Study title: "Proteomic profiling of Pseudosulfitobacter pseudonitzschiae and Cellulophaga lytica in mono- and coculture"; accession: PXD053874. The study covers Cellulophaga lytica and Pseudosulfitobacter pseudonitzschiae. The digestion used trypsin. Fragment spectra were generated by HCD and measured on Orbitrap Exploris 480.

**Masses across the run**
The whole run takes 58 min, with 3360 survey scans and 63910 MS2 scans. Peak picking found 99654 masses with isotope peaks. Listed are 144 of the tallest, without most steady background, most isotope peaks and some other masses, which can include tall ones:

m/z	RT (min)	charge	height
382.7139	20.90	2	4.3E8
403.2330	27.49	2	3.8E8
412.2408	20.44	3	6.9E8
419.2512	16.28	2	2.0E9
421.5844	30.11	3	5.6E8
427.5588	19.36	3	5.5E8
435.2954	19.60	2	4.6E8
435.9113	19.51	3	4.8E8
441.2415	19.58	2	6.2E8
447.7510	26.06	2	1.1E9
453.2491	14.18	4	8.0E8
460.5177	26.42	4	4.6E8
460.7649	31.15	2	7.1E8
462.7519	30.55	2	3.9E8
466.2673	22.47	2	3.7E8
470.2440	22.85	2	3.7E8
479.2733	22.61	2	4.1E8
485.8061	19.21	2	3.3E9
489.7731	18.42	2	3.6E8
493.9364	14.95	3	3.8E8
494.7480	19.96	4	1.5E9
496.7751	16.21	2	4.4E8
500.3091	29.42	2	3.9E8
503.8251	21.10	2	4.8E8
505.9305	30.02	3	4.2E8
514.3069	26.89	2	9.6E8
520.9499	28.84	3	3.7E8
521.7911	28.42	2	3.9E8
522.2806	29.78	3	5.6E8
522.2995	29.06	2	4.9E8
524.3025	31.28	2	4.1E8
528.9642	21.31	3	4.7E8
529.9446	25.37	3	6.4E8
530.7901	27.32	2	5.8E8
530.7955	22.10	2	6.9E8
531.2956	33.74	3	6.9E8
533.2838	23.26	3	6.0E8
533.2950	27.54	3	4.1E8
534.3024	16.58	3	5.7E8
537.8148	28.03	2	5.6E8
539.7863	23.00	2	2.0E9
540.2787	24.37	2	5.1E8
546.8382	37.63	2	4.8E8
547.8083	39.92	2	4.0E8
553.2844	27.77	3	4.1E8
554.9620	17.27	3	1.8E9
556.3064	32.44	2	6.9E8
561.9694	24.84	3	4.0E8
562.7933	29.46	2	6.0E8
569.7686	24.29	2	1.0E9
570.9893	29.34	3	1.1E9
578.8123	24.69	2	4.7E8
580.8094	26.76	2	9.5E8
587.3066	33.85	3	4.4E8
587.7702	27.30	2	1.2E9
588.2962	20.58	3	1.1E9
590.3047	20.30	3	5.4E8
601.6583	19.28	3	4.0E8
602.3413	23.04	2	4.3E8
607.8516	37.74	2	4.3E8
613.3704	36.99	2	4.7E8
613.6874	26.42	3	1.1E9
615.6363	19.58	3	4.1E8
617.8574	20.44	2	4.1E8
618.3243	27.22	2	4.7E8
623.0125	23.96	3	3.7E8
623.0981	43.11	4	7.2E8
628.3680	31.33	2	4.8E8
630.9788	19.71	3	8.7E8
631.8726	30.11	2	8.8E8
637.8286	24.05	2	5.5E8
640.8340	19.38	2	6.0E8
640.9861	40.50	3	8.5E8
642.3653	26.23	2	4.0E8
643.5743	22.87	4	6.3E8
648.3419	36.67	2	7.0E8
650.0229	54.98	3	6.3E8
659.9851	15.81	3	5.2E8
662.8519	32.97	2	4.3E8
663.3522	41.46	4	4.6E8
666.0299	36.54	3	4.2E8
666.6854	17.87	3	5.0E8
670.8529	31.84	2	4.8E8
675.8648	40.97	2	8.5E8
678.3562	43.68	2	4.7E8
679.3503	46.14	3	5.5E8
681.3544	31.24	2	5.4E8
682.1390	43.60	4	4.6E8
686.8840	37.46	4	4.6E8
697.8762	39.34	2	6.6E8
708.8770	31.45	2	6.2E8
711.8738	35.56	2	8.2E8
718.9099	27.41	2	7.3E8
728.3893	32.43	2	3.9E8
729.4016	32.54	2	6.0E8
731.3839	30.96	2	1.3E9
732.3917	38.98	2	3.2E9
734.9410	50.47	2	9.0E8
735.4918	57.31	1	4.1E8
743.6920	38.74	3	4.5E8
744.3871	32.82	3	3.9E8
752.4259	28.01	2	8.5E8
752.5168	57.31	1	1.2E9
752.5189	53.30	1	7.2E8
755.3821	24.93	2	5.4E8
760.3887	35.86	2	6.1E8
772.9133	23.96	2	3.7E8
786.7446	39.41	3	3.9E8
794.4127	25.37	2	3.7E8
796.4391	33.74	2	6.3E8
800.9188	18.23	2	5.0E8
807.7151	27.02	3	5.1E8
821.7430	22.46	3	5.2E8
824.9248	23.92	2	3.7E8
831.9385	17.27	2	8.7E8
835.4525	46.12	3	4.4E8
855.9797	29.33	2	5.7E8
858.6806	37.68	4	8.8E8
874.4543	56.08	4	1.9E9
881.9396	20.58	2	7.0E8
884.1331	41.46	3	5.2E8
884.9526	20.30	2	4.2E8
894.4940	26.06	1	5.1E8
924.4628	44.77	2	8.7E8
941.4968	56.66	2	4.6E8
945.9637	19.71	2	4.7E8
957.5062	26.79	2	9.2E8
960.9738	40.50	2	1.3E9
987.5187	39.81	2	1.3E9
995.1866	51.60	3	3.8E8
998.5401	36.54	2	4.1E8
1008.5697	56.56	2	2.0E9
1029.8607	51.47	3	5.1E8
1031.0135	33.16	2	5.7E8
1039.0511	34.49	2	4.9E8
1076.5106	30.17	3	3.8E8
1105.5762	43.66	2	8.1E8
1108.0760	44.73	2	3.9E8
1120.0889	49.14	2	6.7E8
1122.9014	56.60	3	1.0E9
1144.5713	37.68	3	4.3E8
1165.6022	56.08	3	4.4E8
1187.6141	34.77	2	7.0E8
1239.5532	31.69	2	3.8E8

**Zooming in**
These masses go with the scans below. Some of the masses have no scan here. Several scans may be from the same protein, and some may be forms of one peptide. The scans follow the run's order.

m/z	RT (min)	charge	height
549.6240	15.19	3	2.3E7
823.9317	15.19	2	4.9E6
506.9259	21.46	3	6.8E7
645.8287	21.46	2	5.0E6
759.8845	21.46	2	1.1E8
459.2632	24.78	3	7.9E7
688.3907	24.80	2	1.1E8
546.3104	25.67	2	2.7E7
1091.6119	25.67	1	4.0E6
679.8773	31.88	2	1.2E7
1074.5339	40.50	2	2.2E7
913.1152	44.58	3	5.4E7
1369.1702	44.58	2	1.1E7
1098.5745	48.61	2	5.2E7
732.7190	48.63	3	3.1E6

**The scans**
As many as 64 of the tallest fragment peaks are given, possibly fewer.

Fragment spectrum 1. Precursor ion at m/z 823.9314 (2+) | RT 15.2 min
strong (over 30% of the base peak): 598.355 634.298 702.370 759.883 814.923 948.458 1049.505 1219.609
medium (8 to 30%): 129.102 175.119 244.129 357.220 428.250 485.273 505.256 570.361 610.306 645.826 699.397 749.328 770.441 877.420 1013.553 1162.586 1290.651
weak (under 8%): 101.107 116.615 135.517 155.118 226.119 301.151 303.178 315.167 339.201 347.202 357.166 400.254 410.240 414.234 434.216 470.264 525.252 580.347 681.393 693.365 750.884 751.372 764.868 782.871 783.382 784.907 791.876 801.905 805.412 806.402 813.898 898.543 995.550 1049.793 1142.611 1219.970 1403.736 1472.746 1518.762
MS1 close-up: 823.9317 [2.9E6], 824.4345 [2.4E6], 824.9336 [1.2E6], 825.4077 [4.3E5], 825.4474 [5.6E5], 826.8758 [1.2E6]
Hits:
1) KDLAGITAKDEAMQR - 0.99
From: Peptidase S8 and S53 subtilisin kexin sedolisin (Celly_1303, F0RH90)
Peak identities:
mz,ion
101.11,a1
175.12,y1
226.12,b2-H2O
244.13,b2
303.18,y2
315.17,int AKD
339.20,b3-H2O
400.25,a4
410.24,b4-H2O
428.25,b4
434.22,y3
485.27,b5
505.26,y4
525.25,y9^2
570.36,a6
580.35,b6-H2O
598.36,b6
610.31,y11^2
634.30,y5
645.83,y12^2
681.39,b7-H2O
693.37,y13-H2O^2
699.40,b7
702.37,y13^2
749.33,y6
750.88,y14-H2O^2
751.37,y14-NH3^2
759.88,y14^2
770.44,b8
814.92,precursor-H2O^2
877.42,y7
898.54,b9
948.46,y8
995.55,b10-H2O
1013.55,b10
1049.51,y9
1142.61,b11
1162.59,y10
1219.61,y11
1290.65,y12
1403.74,y13
1472.75,b14
1518.76,y14

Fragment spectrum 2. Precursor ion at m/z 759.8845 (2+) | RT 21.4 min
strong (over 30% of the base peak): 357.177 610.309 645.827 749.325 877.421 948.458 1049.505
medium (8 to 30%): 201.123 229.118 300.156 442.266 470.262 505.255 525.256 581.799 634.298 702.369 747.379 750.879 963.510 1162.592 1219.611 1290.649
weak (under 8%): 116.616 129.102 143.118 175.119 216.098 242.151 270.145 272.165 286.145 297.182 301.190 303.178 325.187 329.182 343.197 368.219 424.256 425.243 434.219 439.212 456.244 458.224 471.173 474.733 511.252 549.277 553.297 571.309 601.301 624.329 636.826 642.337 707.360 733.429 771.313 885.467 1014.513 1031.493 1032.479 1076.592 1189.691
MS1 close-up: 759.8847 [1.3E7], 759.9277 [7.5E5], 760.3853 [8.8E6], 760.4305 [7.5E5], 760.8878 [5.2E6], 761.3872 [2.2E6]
Compared with scan 1, the neutral mass is about 128.09 Da lighter. Shared peaks include that scan's y9, y9^2, y10, y11, y11^2, y12, y12^2 and y13^2. Shifted by that mass: scan 1's b4 to 300.16 (b3 here), b5 to 357.18 (b4 here), b6 to 470.26 (b5 here), b7 to 571.31 (b6 here), b10 to 885.47 (b9 here).
Hits:
1) DLAGITAKDEAMQR - 0.99
From: Peptidase S8 and S53 subtilisin kexin sedolisin (Celly_1303, F0RH90)
Peak identities:
mz,ion
175.12,y1
201.12,a2
229.12,b2
242.15,int LAG
300.16,b3
301.19,int TAK
303.18,y2
329.18,a4
343.20,int AGIT
357.18,b4
434.22,y3
439.21,y7^2
442.27,a5
470.26,b5
474.73,y8^2
505.26,y4
525.26,y9^2
553.30,b6-H2O
571.31,b6
581.80,y10^2
601.30,y11-H2O^2
610.31,y11^2
624.33,b7-H2O
634.30,y5
636.83,y12-H2O^2
645.83,y12^2
702.37,y13^2
749.33,y6
750.88,precursor-H2O^2
877.42,y7
885.47,b9
948.46,y8
1014.51,b10
1031.49,y9-H2O
1032.48,y9-NH3
1049.51,y9
1162.59,y10
1219.61,y11
1290.65,y12

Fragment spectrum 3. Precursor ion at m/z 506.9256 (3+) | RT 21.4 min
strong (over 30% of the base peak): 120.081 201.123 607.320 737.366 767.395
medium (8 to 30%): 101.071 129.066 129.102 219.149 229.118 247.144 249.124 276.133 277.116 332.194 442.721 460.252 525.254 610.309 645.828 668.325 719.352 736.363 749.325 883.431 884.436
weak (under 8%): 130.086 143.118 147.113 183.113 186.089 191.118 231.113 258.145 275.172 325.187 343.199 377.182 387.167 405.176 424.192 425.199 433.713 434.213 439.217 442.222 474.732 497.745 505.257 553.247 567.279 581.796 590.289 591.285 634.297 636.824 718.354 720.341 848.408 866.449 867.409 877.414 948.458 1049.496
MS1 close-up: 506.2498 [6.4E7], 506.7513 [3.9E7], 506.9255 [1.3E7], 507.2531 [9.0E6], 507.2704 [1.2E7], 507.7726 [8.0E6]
Same neutral mass as scan 2, at another charge and at about the same time. Shared peaks include that scan's y7^2, y8, y8^2, y9, y9^2, y10^2, y11^2 and y12^2.
Hits:
1) DLAGITAKDEAMQR - 0.99
From: Peptidase S8 and S53 subtilisin kexin sedolisin (Celly_1303, F0RH90)
Peak identities:
mz,ion
101.07,imm. Q
201.12,a2
229.12,b2
343.20,int AGIT
434.21,y3
439.22,y7^2
474.73,y8^2
505.26,y4
525.25,y9^2
581.80,y10^2
610.31,y11^2
634.30,y5
636.82,y12-H2O^2
645.83,y12^2
749.33,y6
877.41,y7
948.46,y8
1049.50,y9
Probable co-eluting peptide: GAFEFQGQK, 2+, precursor 506.25. Ions: b2 129.07, y1 147.11, y2 275.17, b3 276.13, y3 332.19, b4 405.18, y4 460.25, y5 607.32, y6 736.36, y7 883.43

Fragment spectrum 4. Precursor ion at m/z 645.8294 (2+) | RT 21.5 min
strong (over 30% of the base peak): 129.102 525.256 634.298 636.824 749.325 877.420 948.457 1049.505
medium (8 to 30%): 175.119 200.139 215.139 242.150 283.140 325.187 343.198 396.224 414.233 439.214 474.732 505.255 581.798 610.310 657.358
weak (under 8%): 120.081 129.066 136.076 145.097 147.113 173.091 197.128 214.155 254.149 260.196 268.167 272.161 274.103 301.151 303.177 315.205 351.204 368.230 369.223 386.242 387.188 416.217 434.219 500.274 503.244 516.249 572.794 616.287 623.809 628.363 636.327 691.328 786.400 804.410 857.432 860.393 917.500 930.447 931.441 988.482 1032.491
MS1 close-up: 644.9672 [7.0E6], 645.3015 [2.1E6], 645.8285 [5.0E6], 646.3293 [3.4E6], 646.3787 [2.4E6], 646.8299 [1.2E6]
Compared with scan 2, this peptide measures about 228.11 Da lighter. The two peak together, so the shorter may have broken off the longer in the ion source. Recurring here: that scan's y7, y7^2, y8, y8^2, y9, y9^2, y10^2 and y11^2. Shifted by that mass: that scan's b4 to 129.07 (b2 here), b5 to 242.15 (b3 here), b6 to 343.20 (b4 here), b9 to 657.36 (b7 here), b10 to 786.40 (b8 here).
Hits:
1) AGITAKDEAMQR - 0.99
From: Peptidase S8 and S53 subtilisin kexin sedolisin (Celly_1303, F0RH90)
Peak identities:
mz,ion
129.07,b2
145.10,int TA-CO
173.09,int TA
175.12,y1
197.13,int IT-H2O
200.14,int AK
214.16,a3
215.14,int IT
242.15,b3
254.15,int GIT-H2O
272.16,int GIT
303.18,y2
315.21,a4
325.19,b4-H2O
343.20,b4
386.24,a5
396.22,b5-H2O
414.23,b5
416.22,int TAKD
434.22,y3
439.21,y7^2
474.73,y8^2
505.26,y4
516.25,y9-H2O^2
525.26,y9^2
572.79,y10-H2O^2
581.80,y10^2
610.31,y11^2
616.29,y5-H2O
634.30,y5
636.82,precursor-H2O^2
657.36,b7
749.33,y6
786.40,b8
857.43,b9
860.39,y7-NH3
877.42,y7
930.45,y8-H2O
948.46,y8
988.48,b10
1049.51,y9

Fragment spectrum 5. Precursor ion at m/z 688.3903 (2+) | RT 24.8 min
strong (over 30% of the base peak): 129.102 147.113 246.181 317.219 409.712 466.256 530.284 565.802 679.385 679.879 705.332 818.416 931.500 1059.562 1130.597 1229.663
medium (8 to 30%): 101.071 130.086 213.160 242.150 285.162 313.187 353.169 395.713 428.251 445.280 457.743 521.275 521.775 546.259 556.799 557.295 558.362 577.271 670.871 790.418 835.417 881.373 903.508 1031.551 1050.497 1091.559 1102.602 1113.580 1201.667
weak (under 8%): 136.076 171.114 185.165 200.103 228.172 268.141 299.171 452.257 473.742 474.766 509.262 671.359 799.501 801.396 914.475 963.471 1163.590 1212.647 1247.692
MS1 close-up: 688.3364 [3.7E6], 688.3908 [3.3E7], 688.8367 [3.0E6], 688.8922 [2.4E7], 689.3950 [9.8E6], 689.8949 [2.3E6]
Hits:
1) QRYEQILQAVK - 0.99
From: Peptidase S8 and S53 subtilisin kexin sedolisin (Celly_1303, F0RH90)
Peak identities:
mz,ion
101.07,a1
129.10,y1-H2O
130.09,y1-NH3
136.08,imm. Y
147.11,y1
171.11,int AV
200.10,int QA
228.17,y2-H2O
242.15,int QI
246.18,y2
268.14,b2-NH3
299.17,int QAV
313.19,int LQA
317.22,y3
353.17,b5^2
409.71,b6^2
428.25,y4-NH3
445.28,y4
457.74,b7-NH3^2
466.26,b7^2
521.28,b8-H2O^2
521.78,b8-NH3^2
530.28,b8^2
556.80,b9-H2O^2
558.36,y5
565.80,b9^2
577.27,b4
679.39,precursor-H2O^2
679.88,precursor-NH3^2
705.33,b5
790.42,a6
799.50,y7
801.40,b6-NH3
818.42,b6
903.51,a7
914.48,b7-NH3
931.50,b7
1059.56,b8
1102.60,a9
1130.60,b9
1201.67,a10
1212.65,b10-NH3
1229.66,b10

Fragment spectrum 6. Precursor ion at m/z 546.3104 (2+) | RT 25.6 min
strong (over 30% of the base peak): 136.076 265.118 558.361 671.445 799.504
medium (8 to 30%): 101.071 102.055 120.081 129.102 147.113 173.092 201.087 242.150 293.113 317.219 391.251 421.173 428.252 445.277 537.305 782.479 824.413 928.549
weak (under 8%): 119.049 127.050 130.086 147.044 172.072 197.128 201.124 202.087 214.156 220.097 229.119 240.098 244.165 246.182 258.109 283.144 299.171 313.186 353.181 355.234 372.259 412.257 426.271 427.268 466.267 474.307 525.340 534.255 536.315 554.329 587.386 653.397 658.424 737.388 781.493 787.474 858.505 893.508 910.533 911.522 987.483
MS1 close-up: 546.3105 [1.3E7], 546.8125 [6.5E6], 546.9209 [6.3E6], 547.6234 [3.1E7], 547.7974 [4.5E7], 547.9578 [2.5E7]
Against scan 5, the neutral mass is about 284.16 Da lighter. Shared peaks include that scan's y1, y2, y3, y4, y5 and y7. Moved by the same mass: that scan's b4 to 293.11 (b2 here), b5 to 421.17 (b3 here), b6 to 534.26 (b4 here).
Hits:
1) YEQILQAVK - 0.99
From: Peptidase S8 and S53 subtilisin kexin sedolisin (Celly_1303, F0RH90)
Peak identities:
mz,ion
101.07,imm. Q
102.06,imm. E
129.10,y1-H2O
130.09,y1-NH3
136.08,imm. Y
147.11,y1
214.16,int QI-CO
240.10,int EQ-H2O
242.15,int QI
246.18,y2
258.11,int EQ
265.12,a2
293.11,b2
299.17,int QAV
313.19,int LQA
317.22,y3
355.23,int QIL
412.26,int LQAV
421.17,b3
426.27,int ILQA
427.27,y4-H2O
428.25,y4-NH3
445.28,y4
534.26,b4
537.31,precursor-H2O^2
558.36,y5
671.45,y6
782.48,y7-NH3
799.50,y7
910.53,y8-H2O
911.52,y8-NH3
928.55,y8
Probable co-eluting peptide: GNEGFFYSSYDKPK, 3+, precursor 546.92. Ions: b2 172.07, y2 244.17, y3 372.26, y6 737.39, y7 824.41, y8 987.48

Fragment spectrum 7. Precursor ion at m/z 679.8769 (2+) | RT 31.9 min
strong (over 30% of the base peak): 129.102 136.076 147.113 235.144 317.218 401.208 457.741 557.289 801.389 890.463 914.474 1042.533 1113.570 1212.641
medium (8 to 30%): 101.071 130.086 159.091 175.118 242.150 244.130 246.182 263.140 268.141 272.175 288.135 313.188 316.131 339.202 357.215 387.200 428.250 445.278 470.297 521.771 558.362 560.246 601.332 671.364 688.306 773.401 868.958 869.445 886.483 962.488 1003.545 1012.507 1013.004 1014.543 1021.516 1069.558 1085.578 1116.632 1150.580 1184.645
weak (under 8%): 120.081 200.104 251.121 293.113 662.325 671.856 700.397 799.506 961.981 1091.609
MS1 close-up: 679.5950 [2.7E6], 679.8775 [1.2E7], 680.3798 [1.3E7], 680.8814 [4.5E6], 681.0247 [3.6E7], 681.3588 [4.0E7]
Relative to scan 5, the neutral mass is about 17.03 Da lighter. Recurring here: scan 5's y1, y2, y3, y4, y5 and y7. Moved by the same mass, divided by the ion's charge: that scan's b4 to 560.25, b5 to 688.31, b6 to 801.39, b7 to 914.47, b7^2 to 457.74.
Hits:
1) (pyro)-QRYEQILQAVK - 0.99
From: Peptidase S8 and S53 subtilisin kexin sedolisin (Celly_1303, F0RH90)
Peak identities:
mz,ion
101.07,imm. Q
129.10,y1-H2O
130.09,y1-NH3
136.08,imm. Y
147.11,y1
200.10,int QA
242.15,int QI
246.18,y2
268.14,b2
293.11,int YE
313.19,int LQA
317.22,y3
428.25,y4-NH3
445.28,y4
457.74,b7^2
521.77,b8^2
557.29,b9^2
558.36,y5
560.25,b4
671.36,precursor-NH3^2
688.31,b5
773.40,a6
799.51,y7
801.39,b6
886.48,a7
914.47,b7
1014.54,a8
1042.53,b8
1085.58,a9
1091.61,y9
1113.57,b9
1184.65,a10
1212.64,b10

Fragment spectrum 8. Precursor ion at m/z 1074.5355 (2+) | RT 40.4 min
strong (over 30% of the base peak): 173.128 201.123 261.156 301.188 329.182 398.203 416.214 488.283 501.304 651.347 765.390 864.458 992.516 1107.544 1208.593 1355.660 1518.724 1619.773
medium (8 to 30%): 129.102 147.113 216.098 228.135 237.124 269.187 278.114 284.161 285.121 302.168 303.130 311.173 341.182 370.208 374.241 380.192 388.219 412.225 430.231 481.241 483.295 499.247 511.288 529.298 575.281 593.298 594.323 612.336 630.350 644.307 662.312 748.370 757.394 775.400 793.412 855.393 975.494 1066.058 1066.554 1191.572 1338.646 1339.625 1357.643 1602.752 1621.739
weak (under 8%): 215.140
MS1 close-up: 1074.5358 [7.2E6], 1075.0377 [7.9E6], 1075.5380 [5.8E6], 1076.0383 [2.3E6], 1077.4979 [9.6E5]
Hits:
1) SITGGITYFTDQVNYNLNK - 0.99
From: Peptidase S8 and S53 subtilisin kexin sedolisin (Celly_1303, F0RH90)
Peak identities:
mz,ion
129.10,y1-H2O
147.11,y1
173.13,a2
201.12,b2
215.14,int IT
216.10,int TGG
228.14,int QV
261.16,y2
278.11,int NY
284.16,b3-H2O
302.17,b3
329.18,int ITGG
341.18,b4-H2O
374.24,y3
388.22,a5
398.20,b5-H2O
416.21,b5
488.28,y4
501.30,a6
511.29,b6-H2O
529.30,b6
612.34,b7-H2O
630.35,b7
651.35,y5
748.37,y6-NH3
765.39,y6
775.40,b8-H2O
793.41,b8
864.46,y7
975.49,y8-NH3
992.52,y8
1107.54,y9
1191.57,y10-NH3
1208.59,y10
1338.65,y11-NH3
1355.66,y11
1518.72,y12
1602.75,y13-NH3
1619.77,y13

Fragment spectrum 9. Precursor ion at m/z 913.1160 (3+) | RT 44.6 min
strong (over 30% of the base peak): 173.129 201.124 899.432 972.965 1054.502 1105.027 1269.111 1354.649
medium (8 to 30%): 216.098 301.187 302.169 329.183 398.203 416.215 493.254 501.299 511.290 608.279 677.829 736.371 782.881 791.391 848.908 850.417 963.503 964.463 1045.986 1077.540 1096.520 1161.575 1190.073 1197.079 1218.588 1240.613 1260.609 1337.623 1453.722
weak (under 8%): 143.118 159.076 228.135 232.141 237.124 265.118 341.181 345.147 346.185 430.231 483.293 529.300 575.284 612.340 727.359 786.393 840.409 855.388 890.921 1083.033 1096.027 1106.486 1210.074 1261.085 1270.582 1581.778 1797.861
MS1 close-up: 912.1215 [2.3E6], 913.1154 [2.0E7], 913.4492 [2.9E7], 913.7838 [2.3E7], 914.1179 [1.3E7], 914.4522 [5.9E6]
Relative to scan 8, the neutral mass is about 589.27 Da heavier. Recurring here: that scan's b2, b3, b5 and b6. Moved by the same mass: scan 8's y1 to 736.37 (y6 here), y2 to 850.42 (y7 here), y3 to 963.50 (y8 here), y4 to 1077.54 (y9 here), y5 to 1240.61 (y10 here).
Hits:
1) SITGGITYFTDQVNYNLNKDFNGR - 0.99
From: Peptidase S8 and S53 subtilisin kexin sedolisin (Celly_1303, F0RH90)
Peak identities:
mz,ion
159.08,int TG
173.13,a2
201.12,b2
216.10,int TGG
228.14,int QV
232.14,y2
237.12,int TY-CO
265.12,int TY
302.17,b3
329.18,int ITGG
341.18,b4-H2O
346.19,y3
398.20,b5-H2O
416.22,b5
493.25,y4
511.29,b6-H2O
529.30,b6
608.28,y5
612.34,b7-H2O
677.83,y11^2
727.36,y12^2
736.37,y6
782.88,y13-NH3^2
791.39,y13^2
848.91,y14^2
850.42,y7
890.92,y15-NH3^2
899.43,y15^2
963.50,y8
964.46,y16-NH3^2
972.97,y16^2
1045.99,y17-NH3^2
1054.50,y17^2
1077.54,y9
1096.03,y18-H2O^2
1096.52,y18-NH3^2
1105.03,y18^2
1161.58,y19^2
1190.07,y20^2
1210.07,y21-NH3^2
1218.59,y21^2
1240.61,y10
1260.61,y22-NH3^2
1269.11,y22^2
1337.62,y11-NH3
1354.65,y11
1453.72,y12
1581.78,y13
1797.86,y15

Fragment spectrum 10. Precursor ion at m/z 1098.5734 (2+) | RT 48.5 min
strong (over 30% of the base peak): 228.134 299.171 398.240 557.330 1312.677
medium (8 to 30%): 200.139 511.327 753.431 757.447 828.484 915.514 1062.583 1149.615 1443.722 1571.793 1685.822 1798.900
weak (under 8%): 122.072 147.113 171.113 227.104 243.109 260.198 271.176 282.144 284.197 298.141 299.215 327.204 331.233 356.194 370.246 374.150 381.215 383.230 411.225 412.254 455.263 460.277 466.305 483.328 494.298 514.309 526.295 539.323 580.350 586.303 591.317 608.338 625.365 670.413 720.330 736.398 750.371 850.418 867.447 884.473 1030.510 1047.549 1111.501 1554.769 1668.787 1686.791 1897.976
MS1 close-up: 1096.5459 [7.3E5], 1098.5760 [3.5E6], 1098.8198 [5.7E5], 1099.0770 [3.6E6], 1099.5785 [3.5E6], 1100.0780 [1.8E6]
Hits:
1) NLAVLNQMYSFSASIPEAIK - 0.99
From: Peptidase S8 and S53 subtilisin kexin sedolisin (Celly_1303, F0RH90)
Peak identities:
mz,ion
147.11,y1
171.11,int AV
200.14,a2
227.10,int PE
228.13,b2
243.11,int NQ
260.20,y2
271.18,a3
282.14,b3-NH3
284.20,int LAV
298.14,int PEA
299.17,b3
327.20,int VLN
331.23,y3
356.19,int LNQ
370.25,a4
374.15,int NQM
381.22,b4-NH3
398.24,b4
411.23,int IPEA
455.26,int VLNQ
460.28,y4
483.33,a5
494.30,b5-NH3
511.33,b5
539.32,y5-H2O
557.33,y5
608.34,b6-NH3
625.37,b6
670.41,y6
736.40,b7-NH3
753.43,b7
757.45,y7
828.48,y8
867.45,b8-NH3
884.47,b8
915.51,y9
1030.51,b9-NH3
1062.58,y10
1149.62,y11
1312.68,y12
1443.72,y13
1668.79,y15-NH3
1685.82,y15
1798.90,y16
1897.98,y17

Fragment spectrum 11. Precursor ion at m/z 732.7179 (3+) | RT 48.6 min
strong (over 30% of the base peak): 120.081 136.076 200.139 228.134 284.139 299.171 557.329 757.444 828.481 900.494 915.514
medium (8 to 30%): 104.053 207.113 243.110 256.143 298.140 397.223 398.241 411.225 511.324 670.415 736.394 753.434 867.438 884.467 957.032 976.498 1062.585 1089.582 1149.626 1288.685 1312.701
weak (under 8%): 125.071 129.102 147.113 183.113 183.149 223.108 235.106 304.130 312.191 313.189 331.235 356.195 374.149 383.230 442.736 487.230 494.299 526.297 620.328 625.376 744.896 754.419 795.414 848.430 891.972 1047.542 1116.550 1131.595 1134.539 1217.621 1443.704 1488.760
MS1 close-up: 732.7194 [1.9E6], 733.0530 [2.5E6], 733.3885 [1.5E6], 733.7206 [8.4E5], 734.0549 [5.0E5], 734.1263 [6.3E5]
The same neutral mass as scan 10, in a different charge state and at about the same time. The peaks in common include scan 10's y3, y5, y6, y7, y8, y9, y10 and y11.
Hits:
1) NLAVLNQMYSFSASIPEAIK - 0.99
From: Peptidase S8 and S53 subtilisin kexin sedolisin (Celly_1303, F0RH90)
Peak identities:
mz,ion
104.05,imm. M
120.08,imm. F
129.10,y1-H2O
136.08,imm. Y
147.11,y1
200.14,a2
207.11,int SF-CO
228.13,b2
235.11,int SF
243.11,int NQ
298.14,int PEA
299.17,b3
331.24,y3
356.20,int LNQ
374.15,int NQM
398.24,b4
411.23,int IPEA
494.30,b5-NH3
511.32,b5
557.33,y5
670.42,y6
736.39,b7-NH3
753.43,b7
757.44,y7
828.48,y8
867.44,b8-NH3
884.47,b8
915.51,y9
976.50,y18-NH3^2
1047.54,b9
1062.59,y10
1116.55,b10-H2O
1131.60,y11-H2O
1149.63,y11

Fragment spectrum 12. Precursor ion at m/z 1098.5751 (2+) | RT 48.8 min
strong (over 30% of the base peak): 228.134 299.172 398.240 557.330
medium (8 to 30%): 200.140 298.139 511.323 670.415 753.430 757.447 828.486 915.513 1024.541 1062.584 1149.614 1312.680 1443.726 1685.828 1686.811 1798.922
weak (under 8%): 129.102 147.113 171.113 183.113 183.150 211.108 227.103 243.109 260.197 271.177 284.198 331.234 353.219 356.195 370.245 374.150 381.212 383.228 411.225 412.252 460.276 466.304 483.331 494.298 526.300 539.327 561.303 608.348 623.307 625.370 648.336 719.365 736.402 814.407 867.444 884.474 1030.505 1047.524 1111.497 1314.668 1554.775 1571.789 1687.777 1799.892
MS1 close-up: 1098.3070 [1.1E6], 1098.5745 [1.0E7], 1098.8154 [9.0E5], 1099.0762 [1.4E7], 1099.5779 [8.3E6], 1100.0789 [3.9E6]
The same precursor as scan 10 and at about the same time. Shared peaks include that scan's y8, y9, y10, y11, y12, y13, y15 and y16.
Hits:
1) NLAVLNQMYSFSASIPEAIK - 0.99
From: Peptidase S8 and S53 subtilisin kexin sedolisin (Celly_1303, F0RH90)
Peak identities:
mz,ion
129.10,y1-H2O
147.11,y1
171.11,int AV
200.14,a2
211.11,b2-NH3
227.10,int PE
228.13,b2
243.11,int NQ
260.20,y2
271.18,a3
284.20,int LAV
298.14,int PEA
299.17,b3
331.23,y3
356.20,int LNQ
370.25,a4
374.15,int NQM
381.21,b4-NH3
398.24,b4
411.23,int IPEA
460.28,y4
483.33,a5
494.30,b5-NH3
511.32,b5
539.33,y5-H2O
557.33,y5
608.35,b6-NH3
625.37,b6
648.34,y12-NH3^2
670.42,y6
736.40,b7-NH3
753.43,b7
757.45,y7
828.49,y8
867.44,b8-NH3
884.47,b8
915.51,y9
1030.51,b9-NH3
1047.52,b9
1062.58,y10
1149.61,y11
1312.68,y12
1443.73,y13
1554.78,y14-NH3
1571.79,y14
1685.83,y15
1798.92,y16

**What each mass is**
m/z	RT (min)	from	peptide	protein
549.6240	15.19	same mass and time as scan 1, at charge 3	KDLAGITAKDEAMQR	Peptidase S8 and S53 subtilisin kexin sedolisin (F0RH90)
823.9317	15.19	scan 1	KDLAGITAKDEAMQR	Peptidase S8 and S53 subtilisin kexin sedolisin (F0RH90)
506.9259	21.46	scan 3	DLAGITAKDEAMQR	Peptidase S8 and S53 subtilisin kexin sedolisin (F0RH90)
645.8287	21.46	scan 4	AGITAKDEAMQR	Peptidase S8 and S53 subtilisin kexin sedolisin (F0RH90)
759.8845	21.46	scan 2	DLAGITAKDEAMQR	Peptidase S8 and S53 subtilisin kexin sedolisin (F0RH90)
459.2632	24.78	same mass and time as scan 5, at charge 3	QRYEQILQAVK	Peptidase S8 and S53 subtilisin kexin sedolisin (F0RH90)
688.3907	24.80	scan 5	QRYEQILQAVK	Peptidase S8 and S53 subtilisin kexin sedolisin (F0RH90)
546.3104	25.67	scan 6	YEQILQAVK	Peptidase S8 and S53 subtilisin kexin sedolisin (F0RH90)
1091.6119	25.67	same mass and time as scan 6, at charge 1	YEQILQAVK	Peptidase S8 and S53 subtilisin kexin sedolisin (F0RH90)
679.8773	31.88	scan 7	(pyro)-QRYEQILQAVK	Peptidase S8 and S53 subtilisin kexin sedolisin (F0RH90)
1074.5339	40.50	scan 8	SITGGITYFTDQVNYNLNK	Peptidase S8 and S53 subtilisin kexin sedolisin (F0RH90)
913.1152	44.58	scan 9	SITGGITYFTDQVNYNLNKDFNGR	Peptidase S8 and S53 subtilisin kexin sedolisin (F0RH90)
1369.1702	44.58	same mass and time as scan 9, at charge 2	SITGGITYFTDQVNYNLNKDFNGR	Peptidase S8 and S53 subtilisin kexin sedolisin (F0RH90)
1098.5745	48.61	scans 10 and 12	NLAVLNQMYSFSASIPEAIK	Peptidase S8 and S53 subtilisin kexin sedolisin (F0RH90)
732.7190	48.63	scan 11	NLAVLNQMYSFSASIPEAIK	Peptidase S8 and S53 subtilisin kexin sedolisin (F0RH90)

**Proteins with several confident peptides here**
- Scans 1, 2, 3, 4, 5, 6, 7, 8, 9, 10, 11 and 12: 8 peptides of Peptidase S8 and S53 subtilisin kexin sedolisin (Celly_1303, F0RH90). These scans cover residues 177-187 and 205-263 of its 546 residues.